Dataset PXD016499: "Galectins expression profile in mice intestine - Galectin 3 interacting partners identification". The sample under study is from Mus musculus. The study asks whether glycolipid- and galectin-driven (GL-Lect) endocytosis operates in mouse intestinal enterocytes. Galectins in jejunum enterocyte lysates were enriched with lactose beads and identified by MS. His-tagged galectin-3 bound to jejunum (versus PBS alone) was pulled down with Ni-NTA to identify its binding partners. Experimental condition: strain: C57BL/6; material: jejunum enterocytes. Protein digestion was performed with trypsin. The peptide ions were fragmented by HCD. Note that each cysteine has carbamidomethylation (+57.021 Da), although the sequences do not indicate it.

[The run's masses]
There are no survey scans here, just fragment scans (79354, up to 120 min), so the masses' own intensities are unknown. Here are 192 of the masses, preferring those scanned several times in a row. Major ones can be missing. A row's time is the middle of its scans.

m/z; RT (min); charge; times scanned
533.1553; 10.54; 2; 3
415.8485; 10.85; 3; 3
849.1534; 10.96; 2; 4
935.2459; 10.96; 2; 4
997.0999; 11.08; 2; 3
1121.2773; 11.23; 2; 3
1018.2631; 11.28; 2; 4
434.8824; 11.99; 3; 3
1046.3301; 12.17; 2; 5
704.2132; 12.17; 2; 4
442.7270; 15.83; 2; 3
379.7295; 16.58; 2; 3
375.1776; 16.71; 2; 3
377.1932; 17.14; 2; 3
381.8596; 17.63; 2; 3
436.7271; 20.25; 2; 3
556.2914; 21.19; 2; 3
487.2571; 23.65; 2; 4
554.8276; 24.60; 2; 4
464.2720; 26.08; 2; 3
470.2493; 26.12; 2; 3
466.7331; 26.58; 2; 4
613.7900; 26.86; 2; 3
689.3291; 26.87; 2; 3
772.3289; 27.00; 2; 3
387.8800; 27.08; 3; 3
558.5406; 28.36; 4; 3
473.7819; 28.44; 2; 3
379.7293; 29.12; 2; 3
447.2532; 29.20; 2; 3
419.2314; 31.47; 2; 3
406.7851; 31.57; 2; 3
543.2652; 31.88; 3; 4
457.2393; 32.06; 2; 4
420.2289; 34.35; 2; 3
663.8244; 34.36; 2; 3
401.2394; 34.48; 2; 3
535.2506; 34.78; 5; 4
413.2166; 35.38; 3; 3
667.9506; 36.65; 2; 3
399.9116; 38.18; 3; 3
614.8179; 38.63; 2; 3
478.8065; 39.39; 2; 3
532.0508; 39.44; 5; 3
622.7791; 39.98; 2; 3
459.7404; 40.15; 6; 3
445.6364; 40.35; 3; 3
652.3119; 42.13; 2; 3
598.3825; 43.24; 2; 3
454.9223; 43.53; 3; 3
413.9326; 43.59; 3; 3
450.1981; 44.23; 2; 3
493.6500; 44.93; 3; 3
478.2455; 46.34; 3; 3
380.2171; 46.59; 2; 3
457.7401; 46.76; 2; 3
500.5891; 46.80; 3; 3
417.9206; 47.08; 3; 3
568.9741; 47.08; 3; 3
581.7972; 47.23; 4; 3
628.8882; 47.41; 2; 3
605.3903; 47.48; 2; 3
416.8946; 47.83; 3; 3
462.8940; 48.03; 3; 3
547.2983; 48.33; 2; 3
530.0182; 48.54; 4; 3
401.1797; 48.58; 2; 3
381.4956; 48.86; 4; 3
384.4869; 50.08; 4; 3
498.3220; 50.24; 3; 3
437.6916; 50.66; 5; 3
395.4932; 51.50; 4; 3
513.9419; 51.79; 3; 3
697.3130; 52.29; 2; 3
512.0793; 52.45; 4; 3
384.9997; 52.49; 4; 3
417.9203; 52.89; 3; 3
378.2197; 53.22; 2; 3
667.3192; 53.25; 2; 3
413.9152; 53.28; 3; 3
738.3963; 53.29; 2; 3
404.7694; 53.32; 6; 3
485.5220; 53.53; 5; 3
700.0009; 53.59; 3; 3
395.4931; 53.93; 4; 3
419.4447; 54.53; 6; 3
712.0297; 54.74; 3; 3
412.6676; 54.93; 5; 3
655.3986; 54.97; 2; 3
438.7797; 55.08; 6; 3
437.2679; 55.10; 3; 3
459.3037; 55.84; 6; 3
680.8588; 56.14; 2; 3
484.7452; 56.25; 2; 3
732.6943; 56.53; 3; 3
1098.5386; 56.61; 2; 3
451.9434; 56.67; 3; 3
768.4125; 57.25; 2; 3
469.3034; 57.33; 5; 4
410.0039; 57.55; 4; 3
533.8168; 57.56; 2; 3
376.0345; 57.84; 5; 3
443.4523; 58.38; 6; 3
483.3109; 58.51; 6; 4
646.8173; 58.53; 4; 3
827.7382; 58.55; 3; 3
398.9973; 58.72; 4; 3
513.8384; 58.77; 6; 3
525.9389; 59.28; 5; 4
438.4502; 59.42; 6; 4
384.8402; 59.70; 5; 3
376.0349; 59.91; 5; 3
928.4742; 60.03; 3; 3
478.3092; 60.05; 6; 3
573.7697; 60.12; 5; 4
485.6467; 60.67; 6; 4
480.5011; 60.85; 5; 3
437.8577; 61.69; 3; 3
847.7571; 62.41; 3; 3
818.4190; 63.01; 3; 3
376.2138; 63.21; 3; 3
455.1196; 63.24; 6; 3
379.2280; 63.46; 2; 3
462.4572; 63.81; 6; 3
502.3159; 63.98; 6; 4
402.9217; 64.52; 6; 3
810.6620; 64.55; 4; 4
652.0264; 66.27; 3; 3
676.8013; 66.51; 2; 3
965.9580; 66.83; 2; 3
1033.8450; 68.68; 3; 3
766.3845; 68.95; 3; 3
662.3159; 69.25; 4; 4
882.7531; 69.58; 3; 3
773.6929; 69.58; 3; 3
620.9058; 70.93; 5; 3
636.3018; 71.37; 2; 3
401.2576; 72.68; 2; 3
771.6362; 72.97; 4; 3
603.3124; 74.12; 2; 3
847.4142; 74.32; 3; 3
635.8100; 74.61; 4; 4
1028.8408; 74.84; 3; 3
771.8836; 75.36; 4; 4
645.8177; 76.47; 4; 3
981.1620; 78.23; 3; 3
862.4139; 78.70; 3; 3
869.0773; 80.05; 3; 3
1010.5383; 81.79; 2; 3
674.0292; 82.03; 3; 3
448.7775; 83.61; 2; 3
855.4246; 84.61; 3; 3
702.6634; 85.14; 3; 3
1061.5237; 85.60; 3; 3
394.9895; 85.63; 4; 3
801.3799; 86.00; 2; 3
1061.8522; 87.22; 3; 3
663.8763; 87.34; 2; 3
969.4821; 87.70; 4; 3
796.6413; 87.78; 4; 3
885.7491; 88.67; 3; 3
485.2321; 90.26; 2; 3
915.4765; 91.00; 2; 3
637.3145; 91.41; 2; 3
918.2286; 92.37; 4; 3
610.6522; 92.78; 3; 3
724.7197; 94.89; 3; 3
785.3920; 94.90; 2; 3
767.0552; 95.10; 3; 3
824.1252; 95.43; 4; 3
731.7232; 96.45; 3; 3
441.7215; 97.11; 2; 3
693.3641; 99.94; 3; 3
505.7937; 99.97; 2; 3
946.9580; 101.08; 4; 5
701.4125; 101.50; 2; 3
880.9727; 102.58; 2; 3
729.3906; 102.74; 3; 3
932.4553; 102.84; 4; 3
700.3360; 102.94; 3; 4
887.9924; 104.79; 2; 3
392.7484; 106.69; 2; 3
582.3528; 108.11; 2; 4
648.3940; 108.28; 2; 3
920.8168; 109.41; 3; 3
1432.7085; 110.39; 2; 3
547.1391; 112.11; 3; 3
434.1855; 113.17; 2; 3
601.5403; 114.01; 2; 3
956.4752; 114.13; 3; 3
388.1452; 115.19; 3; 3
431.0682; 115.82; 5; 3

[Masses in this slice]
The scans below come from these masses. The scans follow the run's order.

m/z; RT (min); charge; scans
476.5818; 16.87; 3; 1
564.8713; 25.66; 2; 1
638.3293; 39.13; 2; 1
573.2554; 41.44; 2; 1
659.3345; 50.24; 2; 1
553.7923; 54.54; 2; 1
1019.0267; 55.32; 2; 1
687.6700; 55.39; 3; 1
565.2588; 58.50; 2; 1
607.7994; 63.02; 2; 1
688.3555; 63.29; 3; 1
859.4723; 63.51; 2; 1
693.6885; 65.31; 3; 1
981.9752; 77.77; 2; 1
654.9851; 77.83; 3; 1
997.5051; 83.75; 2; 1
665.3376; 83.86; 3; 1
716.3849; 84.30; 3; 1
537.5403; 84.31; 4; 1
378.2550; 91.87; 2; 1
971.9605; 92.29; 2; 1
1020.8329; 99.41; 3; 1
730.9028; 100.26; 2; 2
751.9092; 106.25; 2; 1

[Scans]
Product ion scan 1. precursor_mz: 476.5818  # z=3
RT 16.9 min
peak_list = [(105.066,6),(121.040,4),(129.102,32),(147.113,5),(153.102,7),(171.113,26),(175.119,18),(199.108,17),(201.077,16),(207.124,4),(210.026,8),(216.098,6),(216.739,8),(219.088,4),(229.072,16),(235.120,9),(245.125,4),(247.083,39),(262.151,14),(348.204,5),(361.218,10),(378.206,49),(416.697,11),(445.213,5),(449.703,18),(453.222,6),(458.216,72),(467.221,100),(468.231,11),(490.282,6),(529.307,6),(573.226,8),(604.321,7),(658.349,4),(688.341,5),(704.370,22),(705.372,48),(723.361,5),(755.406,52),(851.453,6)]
Explained peaks: none
First choice: no confident match

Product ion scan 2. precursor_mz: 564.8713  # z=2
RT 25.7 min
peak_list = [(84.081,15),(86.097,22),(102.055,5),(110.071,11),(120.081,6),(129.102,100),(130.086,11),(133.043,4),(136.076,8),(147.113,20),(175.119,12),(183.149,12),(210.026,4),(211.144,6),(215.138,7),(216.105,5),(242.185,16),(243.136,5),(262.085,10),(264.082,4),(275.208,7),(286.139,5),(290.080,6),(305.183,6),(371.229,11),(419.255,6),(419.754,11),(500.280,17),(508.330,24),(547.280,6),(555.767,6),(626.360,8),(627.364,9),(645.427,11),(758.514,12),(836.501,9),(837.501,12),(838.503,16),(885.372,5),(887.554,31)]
Explained peaks:
129.102: y1-H2O
887.554: y8
508.330: y9(2+)
86.097: imm(L/I)
147.113: y1
242.185: b2
84.081: imm(K-NH3)
837.501: b8-NH3
758.514: y7
645.427: y6
130.086: y1-NH3
371.229: b3
275.208: y2
419.255: b8-NH3(2+)
102.055: imm(E)
First choice: IKEIAVTVKK
Est. probability: 99%

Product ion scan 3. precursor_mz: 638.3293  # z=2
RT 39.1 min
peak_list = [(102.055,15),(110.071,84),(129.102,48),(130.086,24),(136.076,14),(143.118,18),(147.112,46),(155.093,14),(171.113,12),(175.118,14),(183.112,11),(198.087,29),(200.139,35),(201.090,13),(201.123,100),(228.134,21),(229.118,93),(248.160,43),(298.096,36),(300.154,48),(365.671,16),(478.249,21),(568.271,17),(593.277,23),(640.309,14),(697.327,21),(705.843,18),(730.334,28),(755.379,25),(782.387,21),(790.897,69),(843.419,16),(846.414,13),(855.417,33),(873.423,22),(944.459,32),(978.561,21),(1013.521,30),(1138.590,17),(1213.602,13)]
Explained peaks:
110.071: imm(H)
129.102: y1-H2O
147.112: y1
298.096: b2
130.086: y1-NH3
978.561: y9
1138.590: y10
136.076: imm(Y)
First choice: HCYVQLGATVK
Est. probability: 90%

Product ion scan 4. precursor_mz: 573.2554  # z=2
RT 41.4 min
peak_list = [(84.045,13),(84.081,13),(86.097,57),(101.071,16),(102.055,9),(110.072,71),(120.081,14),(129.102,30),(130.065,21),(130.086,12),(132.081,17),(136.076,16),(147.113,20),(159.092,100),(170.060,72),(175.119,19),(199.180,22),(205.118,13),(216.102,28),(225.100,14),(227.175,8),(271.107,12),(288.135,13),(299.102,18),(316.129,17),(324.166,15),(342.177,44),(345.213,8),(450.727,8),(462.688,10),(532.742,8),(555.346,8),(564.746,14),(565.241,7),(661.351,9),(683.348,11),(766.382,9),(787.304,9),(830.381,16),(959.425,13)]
Explained peaks:
159.092: imm(W)
110.072: imm(H)
86.097: imm(L/I)
342.177: y3
316.129: b2
830.381: y7
324.166: y3-H2O
225.100: HS internal
564.746: precursor-NH3(2+)
288.135: a2
205.118: y2
959.425: y8
84.045: imm(E-H2O)
683.348: y6
462.688: b7-NH3(2+)
766.382: y7-CH4SO
787.304: b6-NH3
102.055: imm(E)
First choice: WEM[+15.9949]NNIHSV
Est. probability: 99%

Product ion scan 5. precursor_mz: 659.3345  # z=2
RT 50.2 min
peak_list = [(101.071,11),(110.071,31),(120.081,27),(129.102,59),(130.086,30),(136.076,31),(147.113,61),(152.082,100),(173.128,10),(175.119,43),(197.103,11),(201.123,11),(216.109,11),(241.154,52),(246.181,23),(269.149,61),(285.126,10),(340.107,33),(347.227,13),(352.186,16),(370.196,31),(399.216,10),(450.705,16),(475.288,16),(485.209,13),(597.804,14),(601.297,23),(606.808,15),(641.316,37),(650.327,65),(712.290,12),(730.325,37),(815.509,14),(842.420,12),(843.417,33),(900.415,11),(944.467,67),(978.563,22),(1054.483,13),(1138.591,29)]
Against scan 3, the neutral mass is about 42.01 Da heavier. The peaks in common include that scan's y1, y9 and y10. Moved by the same mass: scan 3's b2 to 340.107.
Explained peaks:
152.082: a1
650.327: precursor-H2O(2+)
147.113: y1
129.102: y1-H2O
340.107: b2
110.071: imm(H)
136.076: imm(Y)
130.086: y1-NH3
1138.591: y10
246.181: y2
978.563: y9
475.288: y5
450.705: b7(2+)
1054.483: b9-H2O
347.227: y3
712.290: b5-H2O
201.123: TV internal
101.071: imm(Q)
173.128: TV-CO internal
First choice: [+42.0106]-HCYVQLGATVK
Est. probability: 85%
Alternative assignments: anything else (prob. 15%)

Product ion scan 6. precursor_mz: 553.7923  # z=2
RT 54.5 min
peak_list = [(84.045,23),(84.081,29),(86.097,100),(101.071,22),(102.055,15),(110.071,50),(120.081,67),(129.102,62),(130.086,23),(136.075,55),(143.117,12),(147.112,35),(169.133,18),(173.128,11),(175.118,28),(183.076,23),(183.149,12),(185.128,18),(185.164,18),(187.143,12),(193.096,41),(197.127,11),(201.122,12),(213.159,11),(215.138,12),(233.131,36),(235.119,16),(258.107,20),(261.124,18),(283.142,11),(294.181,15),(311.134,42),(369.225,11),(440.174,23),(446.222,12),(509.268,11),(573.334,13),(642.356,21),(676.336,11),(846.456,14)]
Explained peaks:
86.097: imm(L/I)
129.102: y1-H2O
233.131: a2
147.112: y1
84.081: imm(K-NH3)
84.045: imm(E-H2O)
130.086: y1-NH3
101.071: imm(Q)
261.124: b2
102.055: imm(E)
846.456: y7
197.127: b2-CH4SO
First choice: M[+15.9949]LLQELSEK
Est. probability: 90%

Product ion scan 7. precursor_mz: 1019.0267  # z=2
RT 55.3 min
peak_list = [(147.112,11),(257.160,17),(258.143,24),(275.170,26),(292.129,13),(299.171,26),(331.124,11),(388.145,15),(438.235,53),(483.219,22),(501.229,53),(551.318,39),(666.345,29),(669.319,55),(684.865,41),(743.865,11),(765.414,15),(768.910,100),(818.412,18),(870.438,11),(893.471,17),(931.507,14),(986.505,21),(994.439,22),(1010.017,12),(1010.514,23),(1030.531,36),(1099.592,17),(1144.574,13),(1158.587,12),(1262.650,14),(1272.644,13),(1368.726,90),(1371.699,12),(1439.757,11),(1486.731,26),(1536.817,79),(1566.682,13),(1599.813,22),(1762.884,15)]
Explained peaks:
768.910: y13(2+)
1368.726: y11
1536.817: y13
669.319: b7
501.229: b5
438.235: y3
684.865: y11(2+)
551.318: y4
1030.531: y8
666.345: y5
1486.731: b14
299.171: b3
275.170: y2
258.143: y2-NH3
1010.514: precursor-NH3(2+)
483.219: b5-H2O
1599.813: b15
893.471: y7
257.160: y2-H2O
388.145: GQSD internal
1762.884: b16
765.414: y6
292.129: YQ internal
1144.574: b11
1158.587: y9
1371.699: b13
1010.017: precursor-H2O(2+)
331.124: QSD internal
743.865: b14(2+)
147.112: y1
1439.757: y12
First choice: LGQSDPAPLQHQVDIYQK
Est. probability: 99%

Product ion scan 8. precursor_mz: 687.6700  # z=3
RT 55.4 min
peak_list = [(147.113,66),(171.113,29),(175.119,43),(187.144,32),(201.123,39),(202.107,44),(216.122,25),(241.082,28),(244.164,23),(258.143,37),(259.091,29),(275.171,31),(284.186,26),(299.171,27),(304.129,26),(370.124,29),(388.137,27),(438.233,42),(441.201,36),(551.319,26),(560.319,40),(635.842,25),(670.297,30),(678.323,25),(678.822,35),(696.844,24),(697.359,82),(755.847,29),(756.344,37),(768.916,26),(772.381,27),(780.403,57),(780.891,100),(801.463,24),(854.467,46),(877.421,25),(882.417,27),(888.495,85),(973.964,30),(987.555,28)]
Explained peaks:
147.113: y1
438.233: y3
756.344: b14(2+) M+1
258.143: y2-NH3
275.171: y2
171.113: b2
755.847: b14(2+)
299.171: b3
551.319: y4
768.916: y13(2+)
First choice: LGQSDPAPLQHQVDIYQK with an aluminium ion in place of three protons (+23.958 Da); the site is not settled
Est. probability: 40%
Alternative assignments: anything else (prob. 60%)

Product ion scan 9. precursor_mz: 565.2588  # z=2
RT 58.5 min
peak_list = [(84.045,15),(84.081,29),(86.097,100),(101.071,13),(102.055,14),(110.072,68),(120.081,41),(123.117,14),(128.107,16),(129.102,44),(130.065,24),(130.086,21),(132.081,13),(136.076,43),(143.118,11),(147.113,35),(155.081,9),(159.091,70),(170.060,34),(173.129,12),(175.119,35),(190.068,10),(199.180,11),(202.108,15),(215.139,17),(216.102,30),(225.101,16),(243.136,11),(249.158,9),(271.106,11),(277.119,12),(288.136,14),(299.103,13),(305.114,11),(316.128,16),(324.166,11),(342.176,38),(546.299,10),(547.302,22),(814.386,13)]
Against scan 4, this peptide measures about 15.99 Da lighter. Recurring here: scan 4's b2 and y3. Moved by the same mass: scan 4's y7 to 814.386.
Explained peaks:
86.097: imm(L/I)
159.091: imm(W)
110.072: imm(H)
342.176: y3
316.128: b2
84.045: imm(E-H2O)
288.136: a2
102.055: imm(E)
814.386: y7
324.166: y3-H2O
First choice: WEMNNIHSV
Est. probability: 90%

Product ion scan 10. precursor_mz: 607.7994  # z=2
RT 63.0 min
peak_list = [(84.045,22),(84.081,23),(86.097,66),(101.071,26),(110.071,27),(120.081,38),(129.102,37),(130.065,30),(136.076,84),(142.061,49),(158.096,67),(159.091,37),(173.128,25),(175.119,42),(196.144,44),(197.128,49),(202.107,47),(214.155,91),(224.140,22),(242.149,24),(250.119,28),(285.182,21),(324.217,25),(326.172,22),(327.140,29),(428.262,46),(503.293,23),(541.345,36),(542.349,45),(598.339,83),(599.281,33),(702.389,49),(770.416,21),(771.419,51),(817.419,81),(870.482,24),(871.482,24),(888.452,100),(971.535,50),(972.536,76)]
Explained peaks:
888.452: y8
817.419: y7
86.097: imm(L/I)
702.389: y6
175.119: y1
159.091: imm(W)
599.281: precursor-NH3(2+)
327.140: b2
101.071: imm(Q)
503.293: y4
84.045: imm(Q-NH3)
First choice: [+26.0157]-NWADAQSQLR
Est. probability: 85%
Alternative assignments: anything else (prob. 15%)

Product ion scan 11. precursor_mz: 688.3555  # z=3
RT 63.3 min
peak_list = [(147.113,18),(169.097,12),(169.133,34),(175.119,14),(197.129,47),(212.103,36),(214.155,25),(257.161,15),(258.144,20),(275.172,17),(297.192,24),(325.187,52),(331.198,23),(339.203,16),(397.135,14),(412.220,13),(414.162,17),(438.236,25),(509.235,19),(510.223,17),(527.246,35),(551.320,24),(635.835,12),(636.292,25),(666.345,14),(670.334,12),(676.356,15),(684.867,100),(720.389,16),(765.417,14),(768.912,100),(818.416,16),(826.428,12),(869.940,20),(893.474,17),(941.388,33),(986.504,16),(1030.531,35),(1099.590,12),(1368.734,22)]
Compared with scan 7, this peptide measures about 26.01 Da heavier. Shared peaks include scan 7's y4, y5, y6, y7, y8, y11, y11(2+) and y13(2+). Shifted by that mass: that scan's b5 to 527.246.
Explained peaks:
684.867: y11(2+)
768.912: y13(2+)
325.187: b3
197.129: b2
527.246: b5
1030.531: y8
169.133: a2
438.236: y3
297.192: a3
551.320: y4
1368.734: y11
869.940: y15(2+)
258.144: y2-NH3
509.235: b5-H2O
147.113: y1
510.223: b5-NH3
893.474: y7
275.172: y2
339.203: PLQ internal
720.389: y12(2+)
257.161: y2-H2O
676.356: y11-NH3(2+)
666.345: y5
765.417: y6
412.220: b4
826.428: y14(2+)
169.097: PA internal
First choice: [+26.0157]-LGQSDPAPLQHQVDIYQK
Est. probability: 90%

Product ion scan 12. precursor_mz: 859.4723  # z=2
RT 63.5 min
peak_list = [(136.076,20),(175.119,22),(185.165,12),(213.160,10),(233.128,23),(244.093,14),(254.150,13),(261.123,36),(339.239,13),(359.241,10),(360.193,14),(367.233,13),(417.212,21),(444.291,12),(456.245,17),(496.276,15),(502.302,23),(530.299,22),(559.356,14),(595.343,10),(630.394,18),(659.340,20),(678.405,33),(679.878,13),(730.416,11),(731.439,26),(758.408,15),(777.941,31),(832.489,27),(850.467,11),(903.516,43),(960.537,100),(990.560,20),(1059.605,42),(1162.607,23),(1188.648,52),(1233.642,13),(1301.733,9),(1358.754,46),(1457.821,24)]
Explained peaks:
960.537: y9
1188.648: y11
1358.754: y13
903.516: y8
1059.605: y10
261.123: b2
678.405: y6
777.941: y15(2+)
1457.821: y14
233.128: a2
502.302: a5
175.119: y1
530.299: b5
417.212: b4
659.340: b6
136.076: imm(Y)
496.276: PVGIE internal
758.408: b7
360.193: b3
254.150: PVG internal
367.233: PVGI internal
679.878: y13(2+)
444.291: y4
185.165: VL-CO internal
850.467: precursor-H2O(2+)
730.416: a7
595.343: PVGIEV internal
213.160: VL internal
1301.733: y12
First choice: YPVGIEVGPQPHGVLR
Est. probability: 99%

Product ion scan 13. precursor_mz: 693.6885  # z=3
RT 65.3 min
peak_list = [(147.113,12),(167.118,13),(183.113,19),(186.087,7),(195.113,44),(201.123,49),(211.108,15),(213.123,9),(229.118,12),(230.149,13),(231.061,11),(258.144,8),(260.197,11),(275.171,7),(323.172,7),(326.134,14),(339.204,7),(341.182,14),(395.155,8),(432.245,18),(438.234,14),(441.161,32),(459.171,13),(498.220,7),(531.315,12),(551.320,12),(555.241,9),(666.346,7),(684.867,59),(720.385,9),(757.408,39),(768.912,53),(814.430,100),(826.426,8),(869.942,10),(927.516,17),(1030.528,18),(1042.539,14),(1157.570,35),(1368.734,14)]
Relative to scan 7, this peptide measures about 42.00 Da heavier. Shared peaks include that scan's y2, y3, y4, y5, y8, y11, y11(2+) and y13(2+). Shifted by that mass: that scan's b3 to 341.182.
Explained peaks:
684.867: y11(2+)
768.912: y13(2+)
201.123: DI-CO internal
195.113: b2-H2O
1030.528: y8
211.108: y3-NH3(2+)
341.182: b3
438.234: y3
1368.734: y11
147.113: y1
229.118: DI internal
551.320: y4
869.942: y15(2+)
213.123: b2
720.385: y12(2+)
826.426: y14(2+)
258.144: y2-NH3
275.171: y2
339.204: PLQ internal
186.087: GQ internal
323.172: b3-H2O
666.346: y5
First choice: [+42.0106]-LGQSDPAPLQHQVDIYQK
Est. probability: 85%
Alternative assignments: anything else (prob. 15%)

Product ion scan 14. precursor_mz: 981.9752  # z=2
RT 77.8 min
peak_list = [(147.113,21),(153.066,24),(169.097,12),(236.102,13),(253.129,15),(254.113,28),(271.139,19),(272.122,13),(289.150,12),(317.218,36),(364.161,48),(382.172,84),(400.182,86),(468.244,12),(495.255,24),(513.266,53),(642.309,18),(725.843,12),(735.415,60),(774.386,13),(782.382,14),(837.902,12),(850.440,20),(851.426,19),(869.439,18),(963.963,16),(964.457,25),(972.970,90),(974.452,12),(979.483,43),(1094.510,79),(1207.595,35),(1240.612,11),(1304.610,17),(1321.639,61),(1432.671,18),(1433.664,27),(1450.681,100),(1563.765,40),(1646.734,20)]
Explained peaks:
1450.681: y12
972.970: precursor-H2O(2+)
400.182: b4
382.172: b4-H2O
1094.510: y9
1321.639: y11
735.415: y6
513.266: b5
979.483: y8
1563.765: y13
317.218: y3
1207.595: y10
254.113: b3-H2O
1433.664: y12-NH3
153.066: b2-H2O
495.255: b5-H2O
147.113: y1
850.440: y7
1646.734: b14
851.426: b8-H2O
642.309: b6
869.439: b8
1432.671: y12-H2O
1304.610: y11-NH3
782.382: y13(2+)
272.122: b3
837.902: y14-NH3(2+)
725.843: y12(2+)
First choice: [+42.0106]-AGTQIENIDEDFRDGLK
Est. probability: 85%
Alternative assignments: anything else (prob. 15%)

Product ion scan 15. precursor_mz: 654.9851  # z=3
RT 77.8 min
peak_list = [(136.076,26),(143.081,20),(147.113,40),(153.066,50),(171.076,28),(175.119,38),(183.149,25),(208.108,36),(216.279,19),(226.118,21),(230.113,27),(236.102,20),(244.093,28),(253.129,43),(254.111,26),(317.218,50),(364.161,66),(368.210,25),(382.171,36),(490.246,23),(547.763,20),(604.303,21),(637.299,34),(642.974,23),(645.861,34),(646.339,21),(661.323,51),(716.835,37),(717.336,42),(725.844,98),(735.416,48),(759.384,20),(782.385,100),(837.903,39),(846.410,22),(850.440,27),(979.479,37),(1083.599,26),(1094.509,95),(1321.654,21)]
Same neutral mass as scan 14, in a different charge state and at about the same time. The peaks in common include scan 14's y1, y3, y6, y7, y8, y9, y12(2+) and y13(2+).
Explained peaks:
782.385: y13(2+)
725.844: y12(2+)
1094.509: y9
661.323: y11(2+)
153.066: b2-H2O
317.218: y3
735.416: y6
717.336: y12-NH3(2+)
147.113: y1
837.903: y14-NH3(2+)
716.835: y12-H2O(2+)
979.479: y8
382.171: b4-H2O
244.093: EN internal
171.076: b2
850.440: y7
230.113: TQ internal
254.111: b3-H2O
368.210: y6(2+)
490.246: y8(2+)
846.410: y14(2+)
604.303: y10(2+)
547.763: y9(2+)
143.081: a2
First choice: [+42.0106]-AGTQIENIDEDFRDGLK
Est. probability: 85%
Alternative assignments: anything else (prob. 15%)

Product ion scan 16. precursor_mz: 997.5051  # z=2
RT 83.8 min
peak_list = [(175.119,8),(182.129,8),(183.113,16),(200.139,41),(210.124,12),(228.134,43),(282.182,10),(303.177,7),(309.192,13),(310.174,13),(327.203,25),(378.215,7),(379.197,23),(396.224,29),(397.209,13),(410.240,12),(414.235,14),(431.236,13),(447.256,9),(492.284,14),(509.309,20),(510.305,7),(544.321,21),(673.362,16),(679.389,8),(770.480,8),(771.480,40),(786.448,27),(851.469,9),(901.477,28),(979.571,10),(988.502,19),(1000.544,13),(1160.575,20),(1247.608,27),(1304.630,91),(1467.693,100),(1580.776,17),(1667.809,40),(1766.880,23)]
Explained peaks:
1467.693: y12
1304.630: y11
228.134: b2
200.139: a2
1667.809: y14
396.224: b4-H2O
901.477: y7
786.448: y6
1247.608: y10
327.203: b3
1766.880: y15
544.321: y4
509.309: b5-H2O
1160.575: y9
988.502: precursor-H2O(2+)
1580.776: y13
673.362: y5
414.235: b4
1000.544: y8
397.209: b4-NH3
431.236: y3
309.192: b3-H2O
310.174: b3-NH3
210.124: b2-H2O
175.119: y1
303.177: y2
First choice: QVVSIYGSCVDLELQQR
Est. probability: 99%

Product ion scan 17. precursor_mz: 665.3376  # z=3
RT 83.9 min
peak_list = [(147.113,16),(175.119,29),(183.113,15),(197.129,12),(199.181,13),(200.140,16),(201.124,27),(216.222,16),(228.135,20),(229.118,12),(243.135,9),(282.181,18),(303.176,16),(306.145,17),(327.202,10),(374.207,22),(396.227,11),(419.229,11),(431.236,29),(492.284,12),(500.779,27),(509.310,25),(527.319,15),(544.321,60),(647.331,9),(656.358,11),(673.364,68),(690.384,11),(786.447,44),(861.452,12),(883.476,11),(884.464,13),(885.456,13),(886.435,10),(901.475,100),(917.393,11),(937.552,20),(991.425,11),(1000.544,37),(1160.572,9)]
The same neutral mass as scan 16, in a different charge state and at about the same time. The peaks in common include that scan's y2, y3, y4, y5, y6, y7, y8 and y9.
Explained peaks:
901.475: y7
673.364: y5
544.321: y4
786.447: y6
1000.544: y8
431.236: y3
175.119: y1
201.124: SI internal
500.779: y8(2+)
509.310: b5-H2O
228.135: b2
303.176: y2
200.140: a2
527.319: b5
183.113: SI-H2O internal
229.118: DL internal
396.227: b4-H2O
690.384: b6
327.202: b3
243.135: LE internal
1160.572: y9
First choice: QVVSIYGSCVDLELQQR
Est. probability: 99%

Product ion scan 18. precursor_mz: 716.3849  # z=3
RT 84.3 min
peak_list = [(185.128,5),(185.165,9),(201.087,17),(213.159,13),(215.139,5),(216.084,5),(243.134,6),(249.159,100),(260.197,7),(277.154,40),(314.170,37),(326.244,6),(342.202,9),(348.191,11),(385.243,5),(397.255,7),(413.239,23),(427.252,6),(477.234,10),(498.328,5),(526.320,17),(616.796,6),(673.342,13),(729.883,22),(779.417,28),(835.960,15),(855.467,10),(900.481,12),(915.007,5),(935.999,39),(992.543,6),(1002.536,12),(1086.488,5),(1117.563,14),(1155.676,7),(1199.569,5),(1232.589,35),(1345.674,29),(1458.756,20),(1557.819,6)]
Explained peaks:
249.159: a2
277.154: b2
935.999: y16(2+)
314.170: LAE internal
1232.589: y10
1345.674: y11
779.417: y13(2+)
413.239: AEIV internal
729.883: y12(2+)
1458.756: y12
201.087: AE internal
835.960: y14(2+)
1117.563: y9
673.342: y11(2+)
213.159: IV internal
1002.536: y8
900.481: y15(2+)
348.191: b3
855.467: y7
477.234: b4
185.165: IV-CO internal
342.202: EIV internal
397.255: y3
260.197: y2
427.252: LAEI internal
243.134: EI internal
326.244: IVL internal
616.796: y10(2+)
1557.819: y13
992.543: y17(2+)
215.139: EI-CO internal
185.128: LA internal
First choice: YLAEIVLIDDFSNKEHLK
Est. probability: 99%

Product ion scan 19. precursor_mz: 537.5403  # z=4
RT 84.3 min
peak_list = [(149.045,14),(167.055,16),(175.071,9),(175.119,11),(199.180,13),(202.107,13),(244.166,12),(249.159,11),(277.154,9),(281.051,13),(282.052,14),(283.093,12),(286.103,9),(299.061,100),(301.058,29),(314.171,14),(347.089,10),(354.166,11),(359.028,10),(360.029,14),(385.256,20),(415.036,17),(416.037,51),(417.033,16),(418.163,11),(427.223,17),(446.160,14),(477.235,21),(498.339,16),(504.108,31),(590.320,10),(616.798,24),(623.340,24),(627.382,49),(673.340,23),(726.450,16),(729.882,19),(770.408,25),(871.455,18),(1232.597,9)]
Same neutral mass as scan 18, in a different charge state and at about the same time. Recurring here: that scan's b2, b4, y10, y10(2+), y11(2+) and y12(2+).
Explained peaks:
770.408: y13-H2O(2+)
616.798: y10(2+)
673.340: y11(2+)
477.235: b4
729.882: y12(2+)
249.159: a2
590.320: b5
1232.597: y10
277.154: b2
First choice: YLAEIVLIDDFSNKEHLK
Est. probability: 90%

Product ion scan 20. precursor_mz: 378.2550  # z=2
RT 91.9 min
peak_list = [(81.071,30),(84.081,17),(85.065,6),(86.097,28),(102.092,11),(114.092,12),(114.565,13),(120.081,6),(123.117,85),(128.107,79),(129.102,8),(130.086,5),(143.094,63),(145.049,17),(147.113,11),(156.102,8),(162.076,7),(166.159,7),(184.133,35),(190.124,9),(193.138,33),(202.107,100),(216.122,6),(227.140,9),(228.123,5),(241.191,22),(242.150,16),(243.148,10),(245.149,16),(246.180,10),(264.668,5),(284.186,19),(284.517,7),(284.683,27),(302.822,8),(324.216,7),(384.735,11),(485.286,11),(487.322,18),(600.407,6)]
Explained peaks:
128.107: a1
86.097: imm(L/I)
241.191: a2
487.322: y5
84.081: imm(K-NH3)
242.150: IAG internal
147.113: y1
246.180: y2
156.102: b1
129.102: y1-H2O
600.407: y6
130.086: y1-NH3
First choice: [+42.0106]-IIAGLVK
Est. probability: 60%
Alternative assignments: anything else (prob. 40%)

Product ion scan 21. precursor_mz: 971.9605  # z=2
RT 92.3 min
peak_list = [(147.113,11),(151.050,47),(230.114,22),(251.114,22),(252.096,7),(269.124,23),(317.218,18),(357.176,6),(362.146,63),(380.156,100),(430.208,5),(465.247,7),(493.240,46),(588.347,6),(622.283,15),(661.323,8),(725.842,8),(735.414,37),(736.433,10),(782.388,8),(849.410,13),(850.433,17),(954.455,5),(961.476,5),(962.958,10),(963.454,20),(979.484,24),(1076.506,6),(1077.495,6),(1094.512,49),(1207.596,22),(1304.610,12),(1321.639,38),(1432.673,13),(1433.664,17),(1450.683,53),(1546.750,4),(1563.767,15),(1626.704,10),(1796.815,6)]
Explained peaks: none
First choice: unknown

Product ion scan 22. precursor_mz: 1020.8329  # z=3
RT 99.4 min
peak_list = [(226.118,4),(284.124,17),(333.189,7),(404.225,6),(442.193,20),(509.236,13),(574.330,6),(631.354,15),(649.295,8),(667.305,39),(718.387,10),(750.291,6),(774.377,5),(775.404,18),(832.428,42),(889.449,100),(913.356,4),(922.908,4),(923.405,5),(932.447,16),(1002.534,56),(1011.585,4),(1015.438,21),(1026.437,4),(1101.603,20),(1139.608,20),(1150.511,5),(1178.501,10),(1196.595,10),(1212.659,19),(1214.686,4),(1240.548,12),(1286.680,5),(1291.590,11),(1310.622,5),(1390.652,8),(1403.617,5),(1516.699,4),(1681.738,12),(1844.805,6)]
Explained peaks:
889.449: y11
1002.534: y12
832.428: y10
667.305: b7
442.193: b5
1101.603: y13
775.404: y9
284.124: PGE internal
932.447: b10
631.354: y7
509.236: PGEPQ internal
1681.738: b17
718.387: y8
1196.595: y25(2+)
649.295: b7-H2O
333.189: y3
574.330: y6
404.225: y4
1844.805: b18
1214.686: y14
226.118: PQ internal
First choice: ASPGEPQPPAPDTSSFDYLVIGGGSGGLASAR via the M+2 peak
Est. probability: 90%

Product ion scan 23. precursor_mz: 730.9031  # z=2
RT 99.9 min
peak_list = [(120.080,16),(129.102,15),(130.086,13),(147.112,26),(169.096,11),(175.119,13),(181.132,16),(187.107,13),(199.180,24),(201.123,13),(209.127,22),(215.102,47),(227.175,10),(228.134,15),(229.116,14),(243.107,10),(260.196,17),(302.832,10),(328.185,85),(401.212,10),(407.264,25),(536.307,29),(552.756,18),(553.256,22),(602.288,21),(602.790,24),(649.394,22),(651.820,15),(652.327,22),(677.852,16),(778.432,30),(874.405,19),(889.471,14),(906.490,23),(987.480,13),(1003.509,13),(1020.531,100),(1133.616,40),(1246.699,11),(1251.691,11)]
Explained peaks:
1020.531: y8
328.185: b3
215.102: b2
1133.616: y9
778.432: y6
536.307: y4
147.112: y1
407.264: y3
199.180: LL-CO internal
906.490: y7
649.394: y5
260.196: y2
120.080: imm(F)
129.102: y1-H2O
228.134: LN internal
889.471: y7-NH3
229.116: DL internal
1003.509: y8-NH3
187.107: a2
130.086: y1-NH3
201.123: DL-CO internal
1246.699: y10
227.175: LL internal
243.107: NQ internal
First choice: VDLLNQEIEFLK
Est. probability: 99%

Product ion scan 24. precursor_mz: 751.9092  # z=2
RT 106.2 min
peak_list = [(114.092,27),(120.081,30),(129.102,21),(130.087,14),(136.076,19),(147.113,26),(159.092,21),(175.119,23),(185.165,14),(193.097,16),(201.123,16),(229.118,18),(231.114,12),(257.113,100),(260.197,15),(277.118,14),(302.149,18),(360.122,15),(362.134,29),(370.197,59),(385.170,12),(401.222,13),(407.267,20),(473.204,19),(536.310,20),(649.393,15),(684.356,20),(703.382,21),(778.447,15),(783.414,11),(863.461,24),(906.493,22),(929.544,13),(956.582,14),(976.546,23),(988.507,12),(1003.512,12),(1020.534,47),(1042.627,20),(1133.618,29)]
Against scan 23, this peptide measures about 42.01 Da heavier. The peaks in common include scan 23's y1, y2, y3, y4, y5, y7, y8 and y9. Moved by the same mass: that scan's b2 to 257.113, b3 to 370.197.
Explained peaks:
257.113: b2
370.197: b3
1020.534: y8
120.081: imm(F)
1133.618: y9
114.092: a1
147.113: y1
906.493: y7
129.102: y1-H2O
536.310: y4
407.267: y3
229.118: a2
649.393: y5
260.197: y2
277.118: EF internal
130.087: y1-NH3
1003.512: y8-NH3
First choice: [+42.0106]-VDLLNQEIEFLK
Est. probability: 85%
Alternative assignments: anything else (prob. 15%)

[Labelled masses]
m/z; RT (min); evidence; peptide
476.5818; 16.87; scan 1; not assigned
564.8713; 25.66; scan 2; IKEIAVTVKK
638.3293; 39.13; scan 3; HCYVQLGATVK
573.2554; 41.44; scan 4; WEM[+15.9949]NNIHSV
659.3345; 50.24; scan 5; [+42.0106]-HCYVQLGATVK
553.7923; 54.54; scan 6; M[+15.9949]LLQELSEK
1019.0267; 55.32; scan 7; LGQSDPAPLQHQVDIYQK
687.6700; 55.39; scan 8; LGQSDPAPLQHQVDIYQK and an aluminium ion in place of three protons (+23.958 Da), position not fixed by the fragments (only a guess)
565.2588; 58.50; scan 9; WEMNNIHSV
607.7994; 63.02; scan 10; [+26.0157]-NWADAQSQLR
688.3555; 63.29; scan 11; [+26.0157]-LGQSDPAPLQHQVDIYQK
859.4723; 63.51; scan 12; YPVGIEVGPQPHGVLR
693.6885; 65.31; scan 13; [+42.0106]-LGQSDPAPLQHQVDIYQK
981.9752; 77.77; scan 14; [+42.0106]-AGTQIENIDEDFRDGLK
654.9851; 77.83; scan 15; [+42.0106]-AGTQIENIDEDFRDGLK
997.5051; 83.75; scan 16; QVVSIYGSCVDLELQQR
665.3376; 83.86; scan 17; QVVSIYGSCVDLELQQR
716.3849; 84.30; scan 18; YLAEIVLIDDFSNKEHLK
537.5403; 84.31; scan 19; YLAEIVLIDDFSNKEHLK
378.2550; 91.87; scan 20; [+42.0106]-IIAGLVK (uncertain)
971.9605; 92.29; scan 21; not assigned
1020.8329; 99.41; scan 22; ASPGEPQPPAPDTSSFDYLVIGGGSGGLASAR via the M+2 peak
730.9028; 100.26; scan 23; VDLLNQEIEFLK
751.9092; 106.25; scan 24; [+42.0106]-VDLLNQEIEFLK